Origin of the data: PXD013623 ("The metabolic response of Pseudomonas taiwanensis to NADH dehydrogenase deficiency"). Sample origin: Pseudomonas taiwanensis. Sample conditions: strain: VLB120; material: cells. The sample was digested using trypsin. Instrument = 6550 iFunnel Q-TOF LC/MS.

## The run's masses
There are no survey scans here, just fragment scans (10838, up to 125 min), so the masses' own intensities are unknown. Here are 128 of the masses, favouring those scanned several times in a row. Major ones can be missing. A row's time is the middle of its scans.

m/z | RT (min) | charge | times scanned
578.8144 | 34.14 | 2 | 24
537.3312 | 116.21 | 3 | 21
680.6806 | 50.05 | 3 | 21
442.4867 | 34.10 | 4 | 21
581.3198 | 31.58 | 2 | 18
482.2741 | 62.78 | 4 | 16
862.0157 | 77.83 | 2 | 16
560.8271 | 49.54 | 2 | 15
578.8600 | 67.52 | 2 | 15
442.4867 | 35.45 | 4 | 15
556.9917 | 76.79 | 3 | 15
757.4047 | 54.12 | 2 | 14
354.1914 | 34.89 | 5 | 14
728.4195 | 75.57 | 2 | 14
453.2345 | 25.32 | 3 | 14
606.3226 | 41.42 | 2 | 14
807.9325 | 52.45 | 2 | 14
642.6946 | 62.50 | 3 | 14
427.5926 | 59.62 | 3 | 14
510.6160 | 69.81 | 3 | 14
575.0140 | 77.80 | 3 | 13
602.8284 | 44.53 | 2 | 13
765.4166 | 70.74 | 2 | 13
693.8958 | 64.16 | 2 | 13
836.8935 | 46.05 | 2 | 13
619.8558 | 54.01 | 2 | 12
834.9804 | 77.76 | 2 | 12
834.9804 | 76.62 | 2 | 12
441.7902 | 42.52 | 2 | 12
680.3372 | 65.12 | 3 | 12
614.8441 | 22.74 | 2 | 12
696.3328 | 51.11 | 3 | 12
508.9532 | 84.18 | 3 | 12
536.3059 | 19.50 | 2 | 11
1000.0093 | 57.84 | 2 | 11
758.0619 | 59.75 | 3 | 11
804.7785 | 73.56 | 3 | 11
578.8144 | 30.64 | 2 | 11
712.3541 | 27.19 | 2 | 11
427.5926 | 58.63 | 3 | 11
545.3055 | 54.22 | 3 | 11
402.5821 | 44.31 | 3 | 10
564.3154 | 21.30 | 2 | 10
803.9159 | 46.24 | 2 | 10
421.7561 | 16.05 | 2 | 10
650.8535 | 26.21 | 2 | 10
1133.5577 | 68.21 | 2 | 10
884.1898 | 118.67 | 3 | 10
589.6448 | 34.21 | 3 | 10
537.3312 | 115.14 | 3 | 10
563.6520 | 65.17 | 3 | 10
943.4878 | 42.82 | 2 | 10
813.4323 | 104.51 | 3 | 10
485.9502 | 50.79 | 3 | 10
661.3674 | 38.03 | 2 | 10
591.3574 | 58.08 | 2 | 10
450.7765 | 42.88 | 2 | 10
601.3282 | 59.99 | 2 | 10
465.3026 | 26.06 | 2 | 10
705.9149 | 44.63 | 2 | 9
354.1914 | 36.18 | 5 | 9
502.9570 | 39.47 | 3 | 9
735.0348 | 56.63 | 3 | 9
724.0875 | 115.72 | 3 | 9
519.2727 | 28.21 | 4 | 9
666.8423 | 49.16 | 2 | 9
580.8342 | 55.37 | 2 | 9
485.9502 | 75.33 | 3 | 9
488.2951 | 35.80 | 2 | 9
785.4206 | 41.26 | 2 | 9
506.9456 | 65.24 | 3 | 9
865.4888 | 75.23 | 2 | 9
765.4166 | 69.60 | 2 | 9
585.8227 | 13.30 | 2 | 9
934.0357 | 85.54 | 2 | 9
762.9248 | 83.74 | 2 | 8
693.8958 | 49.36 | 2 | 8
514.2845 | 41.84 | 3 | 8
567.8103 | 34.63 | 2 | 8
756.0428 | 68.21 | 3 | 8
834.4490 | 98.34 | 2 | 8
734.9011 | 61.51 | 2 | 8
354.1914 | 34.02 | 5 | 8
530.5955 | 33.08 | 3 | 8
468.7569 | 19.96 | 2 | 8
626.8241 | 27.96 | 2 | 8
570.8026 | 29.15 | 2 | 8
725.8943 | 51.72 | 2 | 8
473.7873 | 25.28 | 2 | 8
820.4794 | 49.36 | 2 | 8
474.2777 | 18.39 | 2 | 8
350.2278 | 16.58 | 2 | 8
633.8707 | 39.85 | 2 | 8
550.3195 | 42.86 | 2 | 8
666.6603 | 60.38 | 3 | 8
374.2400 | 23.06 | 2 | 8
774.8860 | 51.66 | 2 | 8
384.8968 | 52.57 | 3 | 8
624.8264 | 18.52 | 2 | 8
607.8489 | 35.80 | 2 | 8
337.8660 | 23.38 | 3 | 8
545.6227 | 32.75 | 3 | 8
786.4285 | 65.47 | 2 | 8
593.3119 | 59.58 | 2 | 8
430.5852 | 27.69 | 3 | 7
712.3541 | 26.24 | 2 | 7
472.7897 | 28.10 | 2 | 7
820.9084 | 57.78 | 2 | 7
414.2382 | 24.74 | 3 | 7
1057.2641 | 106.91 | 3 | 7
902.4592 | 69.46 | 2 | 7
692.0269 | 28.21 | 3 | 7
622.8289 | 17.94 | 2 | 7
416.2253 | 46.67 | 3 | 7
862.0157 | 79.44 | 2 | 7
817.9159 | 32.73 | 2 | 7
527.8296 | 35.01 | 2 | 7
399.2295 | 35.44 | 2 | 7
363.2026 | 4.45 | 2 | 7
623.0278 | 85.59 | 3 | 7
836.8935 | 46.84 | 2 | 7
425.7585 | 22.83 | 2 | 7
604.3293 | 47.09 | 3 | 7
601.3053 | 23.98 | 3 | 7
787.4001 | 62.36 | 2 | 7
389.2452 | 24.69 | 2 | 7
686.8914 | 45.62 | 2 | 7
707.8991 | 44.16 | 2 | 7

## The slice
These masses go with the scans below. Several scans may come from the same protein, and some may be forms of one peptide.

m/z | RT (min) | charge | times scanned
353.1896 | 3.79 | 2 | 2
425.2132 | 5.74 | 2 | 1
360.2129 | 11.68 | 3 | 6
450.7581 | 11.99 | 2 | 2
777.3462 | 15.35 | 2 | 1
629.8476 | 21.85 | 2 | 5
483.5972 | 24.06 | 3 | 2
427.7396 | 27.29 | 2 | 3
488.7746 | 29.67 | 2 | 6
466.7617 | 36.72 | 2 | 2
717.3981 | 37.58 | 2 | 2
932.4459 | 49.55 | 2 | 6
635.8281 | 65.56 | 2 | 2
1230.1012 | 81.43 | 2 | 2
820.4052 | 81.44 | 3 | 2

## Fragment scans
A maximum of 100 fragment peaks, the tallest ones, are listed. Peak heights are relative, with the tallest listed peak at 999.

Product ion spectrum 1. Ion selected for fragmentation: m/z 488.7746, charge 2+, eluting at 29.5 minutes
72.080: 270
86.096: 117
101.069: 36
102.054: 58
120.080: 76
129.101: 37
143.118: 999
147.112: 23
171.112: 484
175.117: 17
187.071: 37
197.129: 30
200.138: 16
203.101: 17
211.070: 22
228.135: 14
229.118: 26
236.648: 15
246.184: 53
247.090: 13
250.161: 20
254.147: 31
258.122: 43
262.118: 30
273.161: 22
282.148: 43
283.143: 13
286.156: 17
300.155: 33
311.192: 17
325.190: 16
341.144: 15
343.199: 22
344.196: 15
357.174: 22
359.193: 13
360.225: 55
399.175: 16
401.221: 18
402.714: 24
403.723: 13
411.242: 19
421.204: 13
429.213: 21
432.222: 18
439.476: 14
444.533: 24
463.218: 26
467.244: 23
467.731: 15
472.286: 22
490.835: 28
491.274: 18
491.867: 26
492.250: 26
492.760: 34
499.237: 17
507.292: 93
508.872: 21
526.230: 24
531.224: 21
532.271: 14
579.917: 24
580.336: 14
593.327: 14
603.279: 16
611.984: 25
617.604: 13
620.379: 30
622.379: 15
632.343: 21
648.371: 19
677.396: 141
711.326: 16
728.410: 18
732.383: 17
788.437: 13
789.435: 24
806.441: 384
Fragment annotation: 147.112 y1 +K, 246.184 y2 +V, 360.225 y3 +N, 507.292 y4 +F, 254.147 y4^2, 620.379 y5 +L, 677.396 y6 +G, 806.441 y7 +E, 403.723 y7^2, 171.112 b2 +AV, 300.155 b3 +E, 357.174 b4 +G, 129.101 y1-18, 343.199 y3-17, 788.437 y7-18, 282.148 b3-18, 143.118 a2, 187.071 internal EG, 229.118 internal VE, 262.118 internal FN, 432.222 internal GLFN, 72.080 imm. V, 86.096 imm. L/I, 102.054 imm. E, 120.080 imm. F
Possible peptides:
1) AVEGLFNVK (very strong)

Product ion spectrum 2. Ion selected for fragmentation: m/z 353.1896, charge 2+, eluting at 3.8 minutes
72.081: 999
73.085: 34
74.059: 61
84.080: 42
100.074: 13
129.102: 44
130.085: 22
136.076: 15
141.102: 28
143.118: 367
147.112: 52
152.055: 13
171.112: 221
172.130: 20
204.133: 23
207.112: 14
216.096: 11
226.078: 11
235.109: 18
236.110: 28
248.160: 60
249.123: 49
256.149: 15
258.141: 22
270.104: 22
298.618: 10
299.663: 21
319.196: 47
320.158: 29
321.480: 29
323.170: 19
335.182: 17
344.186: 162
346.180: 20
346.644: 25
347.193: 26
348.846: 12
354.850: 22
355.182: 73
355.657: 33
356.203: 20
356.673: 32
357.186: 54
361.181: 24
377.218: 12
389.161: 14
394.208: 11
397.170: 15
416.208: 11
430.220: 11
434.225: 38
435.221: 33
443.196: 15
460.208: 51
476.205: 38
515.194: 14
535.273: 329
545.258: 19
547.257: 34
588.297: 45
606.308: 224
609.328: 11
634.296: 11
Fragment annotation: 147.112 y1 +K, 248.160 y2 +T, 319.196 y3 +A, 434.225 y4 +D, 535.273 y5 +T, 606.308 y6 +A, 171.112 b2 +VA, 129.102 y1-18, 130.085 y1-17, 416.208 y4-18, 588.297 y6-18, 143.118 a2, 344.186 parent-18^2, 72.081 imm. V, 74.059 imm. T, 84.080 imm. K-17, 73.085 imm. V isotope
Possible peptides:
1) VATDATK (very strong)

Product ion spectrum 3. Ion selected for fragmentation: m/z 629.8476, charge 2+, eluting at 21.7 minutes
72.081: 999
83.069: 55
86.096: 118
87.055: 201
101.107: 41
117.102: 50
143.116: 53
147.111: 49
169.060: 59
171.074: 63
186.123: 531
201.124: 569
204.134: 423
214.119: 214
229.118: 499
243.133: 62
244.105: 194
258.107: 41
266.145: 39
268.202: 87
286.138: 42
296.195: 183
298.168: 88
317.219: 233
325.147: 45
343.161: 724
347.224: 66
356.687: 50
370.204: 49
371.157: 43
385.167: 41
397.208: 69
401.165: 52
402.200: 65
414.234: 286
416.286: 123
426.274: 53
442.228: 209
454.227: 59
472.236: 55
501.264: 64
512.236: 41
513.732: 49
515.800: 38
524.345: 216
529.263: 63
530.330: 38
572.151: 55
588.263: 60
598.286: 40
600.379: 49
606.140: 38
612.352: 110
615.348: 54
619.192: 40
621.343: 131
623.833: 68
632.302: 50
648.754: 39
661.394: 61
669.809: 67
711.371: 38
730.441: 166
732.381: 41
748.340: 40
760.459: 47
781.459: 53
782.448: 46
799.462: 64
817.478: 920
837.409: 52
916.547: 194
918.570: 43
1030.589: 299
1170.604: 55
Fragment annotation: 147.111 y1 +K, 204.134 y2 +G, 317.219 y3 +L, 416.286 y4 +V, 530.330 y5 +N, 730.441 y7 +TV, 817.478 y8 +S, 916.547 y9 +V, 1030.589 y10 +N, 515.800 y10^2, 229.118 b2 +VE, 343.161 b3 +N, 442.228 b4 +V, 529.263 b5 +S, 186.123 y2-18, 799.462 y8-18, 325.147 b3-18, 512.236 b5-17, 711.371 b7-18, 201.124 a2, 414.234 a4, 501.264 a5, 621.343 parent-17^2, 214.119 internal NV, 402.200 internal NVST, 426.274 internal VNVL, 72.081 imm. V, 86.096 imm. L/I, 87.055 imm. N, 101.107 imm. K
Possible peptides:
1) VENVSTVNVLGK (very strong)

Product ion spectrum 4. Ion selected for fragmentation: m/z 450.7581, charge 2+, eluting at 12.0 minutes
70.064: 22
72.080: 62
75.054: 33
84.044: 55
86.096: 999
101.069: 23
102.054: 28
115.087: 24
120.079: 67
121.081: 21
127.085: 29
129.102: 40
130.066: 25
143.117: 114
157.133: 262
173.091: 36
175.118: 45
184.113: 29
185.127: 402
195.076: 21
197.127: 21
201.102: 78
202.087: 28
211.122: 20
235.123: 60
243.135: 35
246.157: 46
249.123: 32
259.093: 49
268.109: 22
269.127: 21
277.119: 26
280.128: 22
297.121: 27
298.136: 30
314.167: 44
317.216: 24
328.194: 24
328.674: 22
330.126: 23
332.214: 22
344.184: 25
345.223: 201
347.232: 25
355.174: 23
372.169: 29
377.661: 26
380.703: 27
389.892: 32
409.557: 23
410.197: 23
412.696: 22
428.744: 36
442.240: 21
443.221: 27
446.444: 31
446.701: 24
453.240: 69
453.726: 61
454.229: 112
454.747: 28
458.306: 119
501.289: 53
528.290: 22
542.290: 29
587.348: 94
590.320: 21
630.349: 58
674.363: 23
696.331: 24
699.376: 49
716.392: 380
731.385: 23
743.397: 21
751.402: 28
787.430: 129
Fragment annotation: 175.118 y1 +R, 246.157 y2 +A, 345.223 y3 +V, 458.306 y4 +I, 587.348 y5 +E, 716.392 y6 +E, 787.430 y7 +A, 185.127 b2 +LA, 314.167 b3 +E, 328.194 y3-17, 157.133 a2, 442.240 parent-17^2, 243.135 internal EI, 259.093 internal EE, 330.126 internal AEE, 72.080 imm. V, 84.044 imm. E-18, 86.096 imm. L/I, 102.054 imm. E
Possible peptides:
1) LAEEIVAR (very strong)

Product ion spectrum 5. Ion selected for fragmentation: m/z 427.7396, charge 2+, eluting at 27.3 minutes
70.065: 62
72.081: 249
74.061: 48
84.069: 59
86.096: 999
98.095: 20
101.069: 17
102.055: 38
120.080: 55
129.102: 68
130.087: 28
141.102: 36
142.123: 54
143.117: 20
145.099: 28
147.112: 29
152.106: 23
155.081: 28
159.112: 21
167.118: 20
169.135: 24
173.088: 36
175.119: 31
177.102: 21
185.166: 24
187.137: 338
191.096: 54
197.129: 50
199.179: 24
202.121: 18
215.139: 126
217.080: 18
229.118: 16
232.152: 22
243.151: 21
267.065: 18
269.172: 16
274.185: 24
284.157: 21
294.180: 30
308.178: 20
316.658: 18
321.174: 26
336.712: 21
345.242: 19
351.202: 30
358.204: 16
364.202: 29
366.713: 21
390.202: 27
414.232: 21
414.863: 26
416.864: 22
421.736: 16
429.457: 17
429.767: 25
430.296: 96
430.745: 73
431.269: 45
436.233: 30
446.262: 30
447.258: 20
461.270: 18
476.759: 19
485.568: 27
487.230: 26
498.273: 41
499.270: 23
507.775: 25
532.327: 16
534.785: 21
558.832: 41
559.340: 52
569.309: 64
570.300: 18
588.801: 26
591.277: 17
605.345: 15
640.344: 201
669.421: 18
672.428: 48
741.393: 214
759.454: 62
Fragment annotation: 147.112 y1 +K, 294.180 y2 +F, 351.202 y3 +G, 498.273 y4 +F, 569.309 y5 +A, 640.344 y6 +A, 741.393 y7 +T, 215.139 b2 +IT, 129.102 y1-18, 130.087 y1-17, 197.129 b2-18, 74.061 imm. T, 86.096 imm. L/I, 120.080 imm. F
Possible peptides:
1) ITAAFGFK (very strong)

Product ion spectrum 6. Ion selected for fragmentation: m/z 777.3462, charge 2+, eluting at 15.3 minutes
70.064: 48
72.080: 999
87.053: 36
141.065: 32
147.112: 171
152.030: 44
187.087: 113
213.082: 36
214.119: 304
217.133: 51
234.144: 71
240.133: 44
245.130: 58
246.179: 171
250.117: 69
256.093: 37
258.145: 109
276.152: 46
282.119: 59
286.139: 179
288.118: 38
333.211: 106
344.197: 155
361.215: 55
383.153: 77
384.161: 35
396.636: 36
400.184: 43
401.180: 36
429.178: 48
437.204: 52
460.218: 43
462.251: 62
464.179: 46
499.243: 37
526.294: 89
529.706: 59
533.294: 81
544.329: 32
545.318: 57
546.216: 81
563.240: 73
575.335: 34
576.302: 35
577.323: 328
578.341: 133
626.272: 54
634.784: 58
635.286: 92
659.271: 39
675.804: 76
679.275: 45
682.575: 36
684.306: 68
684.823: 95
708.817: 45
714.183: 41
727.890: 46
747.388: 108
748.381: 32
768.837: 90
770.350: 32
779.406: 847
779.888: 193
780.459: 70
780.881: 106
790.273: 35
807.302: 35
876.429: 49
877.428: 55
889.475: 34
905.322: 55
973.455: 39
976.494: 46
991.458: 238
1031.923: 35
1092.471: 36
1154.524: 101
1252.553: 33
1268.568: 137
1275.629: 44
Fragment annotation: 147.112 y1 +K, 246.179 y2 +V, 361.215 y3 +D, 462.251 y4 +T, 533.294 y5 +A, 747.388 y7 +DV, 876.429 y8 +E, 991.458 y9 +D, 1154.524 y10 +Y, 1268.568 y11 +N, 634.784 y11^2, 684.306 y12^2 +V, 286.139 b3 +ADV, 400.184 b4 +N, 563.240 b5 +Y, 807.302 b7 +DE, 973.455 y9-18, 626.272 y11-17^2, 675.804 y12-17^2, 383.153 b4-17, 546.216 b5-17, 790.273 b7-17, 905.322 b8-17, 258.145 a3, 768.837 parent-17^2, 214.119 internal VN, 288.118 internal ATD, 72.080 imm. V, 877.428 y8 isotope
Possible peptides:
1) ADVNYDEDVATDVK (very strong)

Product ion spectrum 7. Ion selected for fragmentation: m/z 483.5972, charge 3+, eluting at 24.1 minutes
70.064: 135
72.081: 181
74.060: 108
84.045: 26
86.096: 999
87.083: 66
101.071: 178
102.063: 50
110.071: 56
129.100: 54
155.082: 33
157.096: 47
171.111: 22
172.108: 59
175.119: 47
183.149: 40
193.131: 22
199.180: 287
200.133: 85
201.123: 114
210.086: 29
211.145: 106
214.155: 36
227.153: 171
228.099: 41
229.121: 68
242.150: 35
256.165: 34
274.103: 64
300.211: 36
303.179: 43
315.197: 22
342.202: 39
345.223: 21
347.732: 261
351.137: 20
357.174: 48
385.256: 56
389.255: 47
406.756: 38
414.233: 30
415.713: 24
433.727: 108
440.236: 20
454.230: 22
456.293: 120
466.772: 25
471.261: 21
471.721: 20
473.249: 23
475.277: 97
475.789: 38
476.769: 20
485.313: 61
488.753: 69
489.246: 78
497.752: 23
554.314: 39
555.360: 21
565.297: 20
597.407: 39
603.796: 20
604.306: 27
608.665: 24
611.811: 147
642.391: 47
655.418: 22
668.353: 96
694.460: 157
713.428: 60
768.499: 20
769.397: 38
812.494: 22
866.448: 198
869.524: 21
Fragment annotation: 175.119 y1 +R, 303.179 y2 +Q, 440.236 y3 +H, 769.397 y6 +ESL, 866.448 y7 +P, 433.727 y7^2, 497.752 y8^2 +Q, 611.811 y10^2 +DI, 668.353 y11^2 +L, 342.202 b3 +ILD, 488.753 y8-18^2, 489.246 y8-17^2, 565.297 b10-17^2, 199.180 a2, 201.123 internal SL, 214.155 internal IQ-28, 242.150 internal IQ, 357.174 internal DIQ, 454.230 internal DIQP, 70.064 imm. P, 84.045 imm. E-18, 86.096 imm. L/I, 101.071 imm. Q, 110.071 imm. H
Possible peptides:
1) ILDIQPESLHQR (very strong)

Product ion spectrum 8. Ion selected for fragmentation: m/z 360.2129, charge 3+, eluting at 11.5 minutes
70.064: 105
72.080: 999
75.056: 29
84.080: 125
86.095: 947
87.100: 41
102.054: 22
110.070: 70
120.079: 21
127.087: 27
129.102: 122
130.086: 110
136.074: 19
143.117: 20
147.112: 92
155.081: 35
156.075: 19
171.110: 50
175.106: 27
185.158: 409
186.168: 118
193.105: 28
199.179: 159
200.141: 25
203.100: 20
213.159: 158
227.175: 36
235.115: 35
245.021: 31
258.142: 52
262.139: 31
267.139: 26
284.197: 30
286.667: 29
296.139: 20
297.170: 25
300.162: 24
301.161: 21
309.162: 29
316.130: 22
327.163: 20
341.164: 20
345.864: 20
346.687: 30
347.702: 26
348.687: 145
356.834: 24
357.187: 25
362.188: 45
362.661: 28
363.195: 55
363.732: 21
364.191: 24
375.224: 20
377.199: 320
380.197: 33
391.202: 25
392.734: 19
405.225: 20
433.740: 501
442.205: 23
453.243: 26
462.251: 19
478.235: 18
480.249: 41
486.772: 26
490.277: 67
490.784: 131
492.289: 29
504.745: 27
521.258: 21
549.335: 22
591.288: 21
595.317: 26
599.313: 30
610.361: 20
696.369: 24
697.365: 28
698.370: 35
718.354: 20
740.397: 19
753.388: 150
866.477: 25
Fragment annotation: 147.112 y1 +K, 462.251 y4 +VSE, 599.313 y5 +H, 300.162 y5^2, 696.369 y6 +P, 348.687 y6^2, 753.388 y7 +G, 377.199 y7^2, 866.477 y8 +L, 433.740 y8^2, 490.277 y9^2 +L, 213.159 b2 +VL, 129.102 y1-18, 130.086 y1-17, 258.142 y2-18, 127.087 internal GP-28, 155.081 internal GP, 199.179 internal LL-28, 227.175 internal LL, 284.197 internal LLG, 405.225 internal LGPH, 70.064 imm. P, 72.080 imm. V, 84.080 imm. K-17, 86.095 imm. L/I, 102.054 imm. E, 110.070 imm. H
Possible peptides:
1) VLLGPHVSEK (very strong)

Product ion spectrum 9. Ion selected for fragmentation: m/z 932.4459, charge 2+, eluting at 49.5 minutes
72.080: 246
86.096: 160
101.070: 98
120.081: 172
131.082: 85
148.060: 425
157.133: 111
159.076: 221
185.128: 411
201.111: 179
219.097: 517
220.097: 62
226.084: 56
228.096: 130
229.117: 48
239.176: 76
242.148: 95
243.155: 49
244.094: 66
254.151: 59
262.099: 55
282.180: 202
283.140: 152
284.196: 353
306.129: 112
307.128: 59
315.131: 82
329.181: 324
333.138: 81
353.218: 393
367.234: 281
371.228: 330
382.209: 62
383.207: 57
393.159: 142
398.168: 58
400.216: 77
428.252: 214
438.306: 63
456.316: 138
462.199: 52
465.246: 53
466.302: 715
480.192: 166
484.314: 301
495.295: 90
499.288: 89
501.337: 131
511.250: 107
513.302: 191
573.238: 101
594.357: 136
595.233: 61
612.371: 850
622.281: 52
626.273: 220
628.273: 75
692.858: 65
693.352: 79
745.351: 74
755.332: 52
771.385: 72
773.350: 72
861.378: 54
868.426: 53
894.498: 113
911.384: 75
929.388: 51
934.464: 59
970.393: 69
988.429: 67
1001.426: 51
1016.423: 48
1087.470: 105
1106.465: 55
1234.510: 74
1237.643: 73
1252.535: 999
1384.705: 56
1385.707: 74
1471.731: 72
Fragment annotation: 148.060 y1 +E, 219.097 y2 +A, 306.129 y3 +S, 393.159 y4 +S, 480.192 y5 +S, 970.393 y9, 1252.535 y12 +PGQ, 185.128 b2 +AI, 284.196 b3 +V, 371.228 b4 +S, 484.314 b5 +L, 612.371 b6 +Q, 894.498 b9 +PGQ, 1237.643 b12 +DLD, 1384.705 b13 +F, 1471.731 b14 +S, 1234.510 y12-18, 353.218 b4-18, 466.302 b5-18, 594.357 b6-18, 157.133 a2, 456.316 a5, 131.082 internal SA-28, 159.076 internal SA, 229.117 internal DL, 242.148 internal LQ, 244.094 internal QD, 283.140 internal QPG, 329.181 internal SLQ, 333.138 internal SSSA, 398.168 internal PGQD, 428.252 internal VSLQ, 511.250 internal PGQDL, 626.273 internal PGQDLD, 72.080 imm. V, 86.096 imm. L/I, 101.070 imm. Q, 120.081 imm. F, 1385.707 b13 isotope
Possible peptides:
1) AIVSLQPGQDLDFSSSAE (very strong)

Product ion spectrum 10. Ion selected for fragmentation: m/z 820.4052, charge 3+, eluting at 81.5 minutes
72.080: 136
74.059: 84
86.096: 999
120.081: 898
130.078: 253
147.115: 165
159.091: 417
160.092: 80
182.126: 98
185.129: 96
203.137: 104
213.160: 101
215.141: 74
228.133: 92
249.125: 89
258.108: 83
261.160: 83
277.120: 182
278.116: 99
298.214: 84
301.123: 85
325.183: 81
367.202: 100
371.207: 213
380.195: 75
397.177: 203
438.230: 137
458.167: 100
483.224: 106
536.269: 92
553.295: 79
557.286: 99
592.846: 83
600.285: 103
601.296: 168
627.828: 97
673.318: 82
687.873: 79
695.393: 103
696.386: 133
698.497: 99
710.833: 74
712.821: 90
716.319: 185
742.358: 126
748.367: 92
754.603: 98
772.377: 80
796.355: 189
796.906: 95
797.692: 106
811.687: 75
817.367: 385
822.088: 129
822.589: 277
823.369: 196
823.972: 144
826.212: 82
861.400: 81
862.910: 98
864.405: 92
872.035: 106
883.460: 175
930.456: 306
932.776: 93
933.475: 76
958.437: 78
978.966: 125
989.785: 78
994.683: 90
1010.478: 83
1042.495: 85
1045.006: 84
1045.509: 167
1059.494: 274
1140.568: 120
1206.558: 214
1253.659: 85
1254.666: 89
Fragment annotation: 147.115 y1 +K, 74.059 y1^2, 367.202 y3 +GY, 438.230 y4 +A, 601.296 y5 +Y, 716.319 y6 +D, 817.367 y7 +T, 930.456 y8 +L, 1059.494 y9 +E, 1206.558 y10 +F, 1045.006 y18^2, 185.129 b2 +AL, 371.207 b3 +W, 695.393 b6 +PQV, 1140.568 b10, 1253.659 b11 +L, 215.141 internal LT, 228.133 internal QV, 249.125 internal FE-28, 261.160 internal LF, 277.120 internal FE, 72.080 imm. V, 86.096 imm. L/I, 120.081 imm. F, 159.091 imm. W, 160.092 imm. W isotope, 1045.509 y18^2 isotope, 1254.666 b11 isotope
Possible peptides:
1) ALWPQVTTENLFELTDYAGYK (very strong)

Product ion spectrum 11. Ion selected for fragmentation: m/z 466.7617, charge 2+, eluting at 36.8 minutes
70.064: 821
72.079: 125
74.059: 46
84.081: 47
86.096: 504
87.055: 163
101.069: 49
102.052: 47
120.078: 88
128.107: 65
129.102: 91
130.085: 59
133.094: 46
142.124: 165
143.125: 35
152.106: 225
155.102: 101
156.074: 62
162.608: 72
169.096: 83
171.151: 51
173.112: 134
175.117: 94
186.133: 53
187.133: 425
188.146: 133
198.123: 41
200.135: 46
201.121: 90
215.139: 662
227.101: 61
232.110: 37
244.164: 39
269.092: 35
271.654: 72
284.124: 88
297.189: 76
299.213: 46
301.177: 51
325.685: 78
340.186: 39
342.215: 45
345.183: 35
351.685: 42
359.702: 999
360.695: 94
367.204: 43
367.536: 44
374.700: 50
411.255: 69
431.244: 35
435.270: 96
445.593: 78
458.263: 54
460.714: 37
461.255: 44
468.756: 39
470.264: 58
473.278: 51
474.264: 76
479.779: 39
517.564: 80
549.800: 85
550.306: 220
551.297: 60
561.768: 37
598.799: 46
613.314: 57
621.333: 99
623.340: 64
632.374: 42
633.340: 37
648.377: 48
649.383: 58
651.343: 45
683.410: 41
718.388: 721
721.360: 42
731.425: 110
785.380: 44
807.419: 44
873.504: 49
Fragment annotation: 175.117 y1 +R, 435.270 y3 +FI, 550.306 y4 +D, 621.333 y5 +A, 718.388 y6 +P, 359.702 y6^2, 215.139 b2 +LT, 169.096 internal PA, 284.124 internal PAD, 70.064 imm. P, 74.059 imm. T, 86.096 imm. L/I
Possible peptides:
1) LTPADFIR (strong)

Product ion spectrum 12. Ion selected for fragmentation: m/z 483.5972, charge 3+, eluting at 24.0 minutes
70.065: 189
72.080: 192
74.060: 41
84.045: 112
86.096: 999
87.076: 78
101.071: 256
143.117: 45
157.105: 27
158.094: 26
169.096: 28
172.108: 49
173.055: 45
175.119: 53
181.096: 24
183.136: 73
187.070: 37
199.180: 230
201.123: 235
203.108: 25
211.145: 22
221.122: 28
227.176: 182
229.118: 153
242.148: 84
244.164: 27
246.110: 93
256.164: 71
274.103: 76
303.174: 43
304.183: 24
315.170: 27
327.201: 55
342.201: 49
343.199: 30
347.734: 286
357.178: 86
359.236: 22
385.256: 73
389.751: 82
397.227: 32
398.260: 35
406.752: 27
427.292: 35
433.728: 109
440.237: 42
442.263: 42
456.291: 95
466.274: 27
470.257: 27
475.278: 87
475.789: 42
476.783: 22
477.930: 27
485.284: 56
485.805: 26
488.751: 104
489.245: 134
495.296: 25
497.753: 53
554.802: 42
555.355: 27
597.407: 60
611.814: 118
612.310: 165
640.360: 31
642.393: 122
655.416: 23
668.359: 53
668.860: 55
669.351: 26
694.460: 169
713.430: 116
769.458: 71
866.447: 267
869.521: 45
The same precursor as scan 7 and at about the same time. The peaks in common include scan 7's y1, y2, y3, y7, y7^2, y8^2, y10^2 and y11^2.
Fragment annotation: 175.119 y1 +R, 303.174 y2 +Q, 440.237 y3 +H, 640.360 y5 +SL, 866.447 y7 +PE, 433.728 y7^2, 497.753 y8^2 +Q, 611.814 y10^2 +DI, 668.359 y11^2 +L, 227.176 b2 +IL, 342.201 b3 +D, 158.094 y1-17, 488.751 y8-18^2, 489.245 y8-17^2, 199.180 a2, 477.930 parent-17^3, 201.123 internal SL, 229.118 internal LD, 242.148 internal IQ, 357.178 internal DIQ, 470.257 internal LDIQ, 70.065 imm. P, 84.045 imm. E-18, 86.096 imm. L/I, 101.071 imm. Q, 668.860 y11^2 isotope
Possible peptides:
1) ILDIQPESLHQR (very strong)

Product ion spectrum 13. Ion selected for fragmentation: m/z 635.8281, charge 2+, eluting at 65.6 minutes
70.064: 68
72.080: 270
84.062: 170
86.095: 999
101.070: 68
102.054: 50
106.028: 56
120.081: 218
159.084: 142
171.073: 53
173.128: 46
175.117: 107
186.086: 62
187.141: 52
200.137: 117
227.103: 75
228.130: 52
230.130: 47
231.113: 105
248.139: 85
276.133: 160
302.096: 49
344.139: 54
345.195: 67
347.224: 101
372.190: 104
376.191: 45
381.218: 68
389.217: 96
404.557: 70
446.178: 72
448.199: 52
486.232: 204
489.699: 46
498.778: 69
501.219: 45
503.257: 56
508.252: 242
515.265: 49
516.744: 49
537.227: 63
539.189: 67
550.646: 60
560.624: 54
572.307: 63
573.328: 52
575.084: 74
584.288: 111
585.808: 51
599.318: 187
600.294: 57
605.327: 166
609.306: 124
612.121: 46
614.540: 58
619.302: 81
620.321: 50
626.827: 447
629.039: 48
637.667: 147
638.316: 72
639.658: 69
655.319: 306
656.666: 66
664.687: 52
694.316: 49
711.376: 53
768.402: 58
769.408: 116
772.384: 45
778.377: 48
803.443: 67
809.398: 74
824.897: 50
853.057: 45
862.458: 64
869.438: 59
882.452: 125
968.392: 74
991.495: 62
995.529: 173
Fragment annotation: 175.117 y1 +R, 508.252 y4 +GFE, 655.319 y5 +F, 768.402 y6 +L, 882.452 y7 +N, 995.529 y8 +L, 276.133 b2 +QF, 389.217 b3 +L, 503.257 b4 +N, 376.191 y6-17^2, 372.190 b3-17, 486.232 b4-17, 599.318 b5-17, 101.070 a1, 248.139 a2, 626.827 parent-18^2, 86.095 imm. L/I, 102.054 imm. E, 120.081 imm. F
Possible peptides:
1) QFLNLFGFER (very strong)

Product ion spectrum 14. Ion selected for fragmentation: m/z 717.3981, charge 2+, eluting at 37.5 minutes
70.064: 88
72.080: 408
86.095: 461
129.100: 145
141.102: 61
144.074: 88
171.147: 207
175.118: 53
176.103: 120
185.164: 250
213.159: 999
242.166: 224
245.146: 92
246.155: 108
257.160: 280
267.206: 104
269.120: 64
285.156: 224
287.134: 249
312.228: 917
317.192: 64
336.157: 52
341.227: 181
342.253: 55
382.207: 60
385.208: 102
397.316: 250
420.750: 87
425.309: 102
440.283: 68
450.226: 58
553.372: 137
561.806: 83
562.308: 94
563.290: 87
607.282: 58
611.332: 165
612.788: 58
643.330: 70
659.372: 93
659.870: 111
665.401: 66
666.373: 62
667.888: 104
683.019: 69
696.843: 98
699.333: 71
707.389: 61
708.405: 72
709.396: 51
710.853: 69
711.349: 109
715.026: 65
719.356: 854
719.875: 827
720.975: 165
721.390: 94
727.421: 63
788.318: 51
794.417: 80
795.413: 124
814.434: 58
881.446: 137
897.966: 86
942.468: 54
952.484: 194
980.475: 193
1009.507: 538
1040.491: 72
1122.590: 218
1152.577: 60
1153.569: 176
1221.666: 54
Fragment annotation: 175.118 y1 +R, 246.155 y2 +A, 317.192 y3 +A, 707.389 y7, 794.417 y8 +S, 881.446 y9 +S, 952.484 y10 +A, 1009.507 y11 +G, 1122.590 y12 +I, 561.806 y12^2, 1221.666 y13 +V, 611.332 y13^2, 667.888 y14^2 +L, 213.159 b2 +VL, 312.228 b3 +V, 425.309 b4 +I, 553.372 b6 +GA, 727.421 b8 +SS, 659.372 y14-17^2, 185.164 a2, 397.316 a4, 708.405 parent-18^2, 72.080 imm. V, 86.095 imm. L/I, 562.308 y12^2 isotope, 659.870 y14-17^2 isotope
Possible peptides:
1) VLVIGASSGYGLAAR (strong)

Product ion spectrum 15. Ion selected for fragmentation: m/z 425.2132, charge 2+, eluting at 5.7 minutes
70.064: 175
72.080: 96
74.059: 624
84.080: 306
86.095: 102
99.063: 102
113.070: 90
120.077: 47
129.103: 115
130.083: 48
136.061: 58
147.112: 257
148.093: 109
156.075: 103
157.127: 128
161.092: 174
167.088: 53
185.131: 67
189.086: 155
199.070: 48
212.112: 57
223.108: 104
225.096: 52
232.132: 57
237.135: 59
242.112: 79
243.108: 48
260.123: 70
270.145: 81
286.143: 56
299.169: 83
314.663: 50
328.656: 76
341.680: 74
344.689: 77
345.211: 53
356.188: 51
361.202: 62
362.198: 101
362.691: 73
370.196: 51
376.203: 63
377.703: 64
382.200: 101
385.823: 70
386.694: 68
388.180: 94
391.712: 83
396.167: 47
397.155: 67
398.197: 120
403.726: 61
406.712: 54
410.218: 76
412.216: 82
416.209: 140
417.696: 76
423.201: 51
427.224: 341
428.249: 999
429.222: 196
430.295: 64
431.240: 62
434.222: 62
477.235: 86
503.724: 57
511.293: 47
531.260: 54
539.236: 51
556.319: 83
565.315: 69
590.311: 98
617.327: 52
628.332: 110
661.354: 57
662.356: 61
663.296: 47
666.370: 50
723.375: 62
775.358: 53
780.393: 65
Fragment annotation: 147.112 y1 +K, 362.198 y3 +TN, 477.235 y4 +D, 590.311 y5 +I, 661.354 y6 +A, 189.086 b2 +ST, 260.123 b3 +A, 129.103 y1-18, 242.112 b3-18, 161.092 a2, 232.132 a3, 416.209 parent-18^2, 74.059 imm. T, 84.080 imm. K-17, 86.095 imm. L/I
Possible peptides:
1) STAIDTNK (strong)

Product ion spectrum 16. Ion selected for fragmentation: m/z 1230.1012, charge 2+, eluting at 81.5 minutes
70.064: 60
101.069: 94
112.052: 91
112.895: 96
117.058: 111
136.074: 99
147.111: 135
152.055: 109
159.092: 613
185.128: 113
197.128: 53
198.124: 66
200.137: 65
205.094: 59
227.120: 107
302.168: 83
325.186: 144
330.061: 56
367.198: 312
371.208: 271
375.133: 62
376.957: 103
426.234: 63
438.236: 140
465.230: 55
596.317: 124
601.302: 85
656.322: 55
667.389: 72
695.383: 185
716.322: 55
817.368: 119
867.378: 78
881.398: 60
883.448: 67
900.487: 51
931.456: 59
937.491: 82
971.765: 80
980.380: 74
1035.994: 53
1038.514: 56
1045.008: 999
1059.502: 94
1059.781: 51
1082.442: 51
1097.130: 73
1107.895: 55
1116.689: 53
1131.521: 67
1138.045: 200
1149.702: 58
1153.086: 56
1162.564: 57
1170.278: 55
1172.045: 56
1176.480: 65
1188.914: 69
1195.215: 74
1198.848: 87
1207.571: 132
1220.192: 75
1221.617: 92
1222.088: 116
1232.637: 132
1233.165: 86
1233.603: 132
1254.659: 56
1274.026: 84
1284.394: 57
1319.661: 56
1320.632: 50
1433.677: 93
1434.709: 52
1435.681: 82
Same neutral mass as scan 10, in a different charge state and at about the same time. The peaks in common include that scan's y1, y3, y4, y5, y6, y7, y9 and y18^2.
Fragment annotation: 147.111 y1 +K, 367.198 y3 +GY, 438.236 y4 +A, 601.302 y5 +Y, 716.322 y6 +D, 817.368 y7 +T, 1059.502 y9 +EL, 1319.661 y11 +LF, 1433.677 y12 +N, 1045.008 y18^2, 1138.045 y19^2 +W, 185.128 b2 +AL, 371.208 b3 +W, 596.317 b5 +PQ, 695.383 b6 +V, 1035.994 y18-18^2, 667.389 a6, 1221.617 parent-17^2, 302.168 internal VTT, 325.186 internal PQV, 426.234 internal PQVT, 656.322 internal PQVTTE, 70.064 imm. P, 136.074 imm. Y, 159.092 imm. W
Possible peptides:
1) ALWPQVTTENLFELTDYAGYK (very strong)

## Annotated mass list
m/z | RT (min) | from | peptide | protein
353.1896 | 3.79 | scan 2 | VATDATK | rplW
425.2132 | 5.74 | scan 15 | STAIDTNK | fabV
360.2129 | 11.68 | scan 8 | VLLGPHVSEK | rplW
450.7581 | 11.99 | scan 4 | LAEEIVAR | tyrS
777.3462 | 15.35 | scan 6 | ADVNYDEDVATDVK | fabV
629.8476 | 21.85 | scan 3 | VENVSTVNVLGK | rplW
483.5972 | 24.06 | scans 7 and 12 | ILDIQPESLHQR | fbp
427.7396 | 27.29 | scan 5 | ITAAFGFK | fabV
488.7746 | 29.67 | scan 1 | AVEGLFNVK | rplW
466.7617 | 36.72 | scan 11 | LTPADFIR | tyrS
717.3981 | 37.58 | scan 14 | VLVIGASSGYGLAAR | fabV
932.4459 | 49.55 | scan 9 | AIVSLQPGQDLDFSSSAE | rplW
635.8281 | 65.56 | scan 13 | QFLNLFGFER | fabV
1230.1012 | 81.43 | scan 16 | ALWPQVTTENLFELTDYAGYK | fabV
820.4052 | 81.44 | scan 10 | ALWPQVTTENLFELTDYAGYK | fabV

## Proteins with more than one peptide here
- Scans 1, 2, 3, 8 and 9: 5 peptides of 50S ribosomal protein L23 (rplW, A0ABR6VD23). These scans cover residues 9-18, 33-39, 45-65 and 82-99 of its 99 residues.
- Scans 4 and 11: 2 peptides of Tyrosine--tRNA ligase (tyrS, A0ABR6VBE8). These scans cover residues 129-136 and 291-298 of its 399 residues.
- Scans 5, 6, 10, 13, 14, 15 and 16: 6 peptides of Enoyl-[acyl-carrier-protein] reductase [NADH] (fabV, A0A7L9GL99). These scans cover residues 45-67, 168-175, 352-372 and 374-397 of its 403 residues.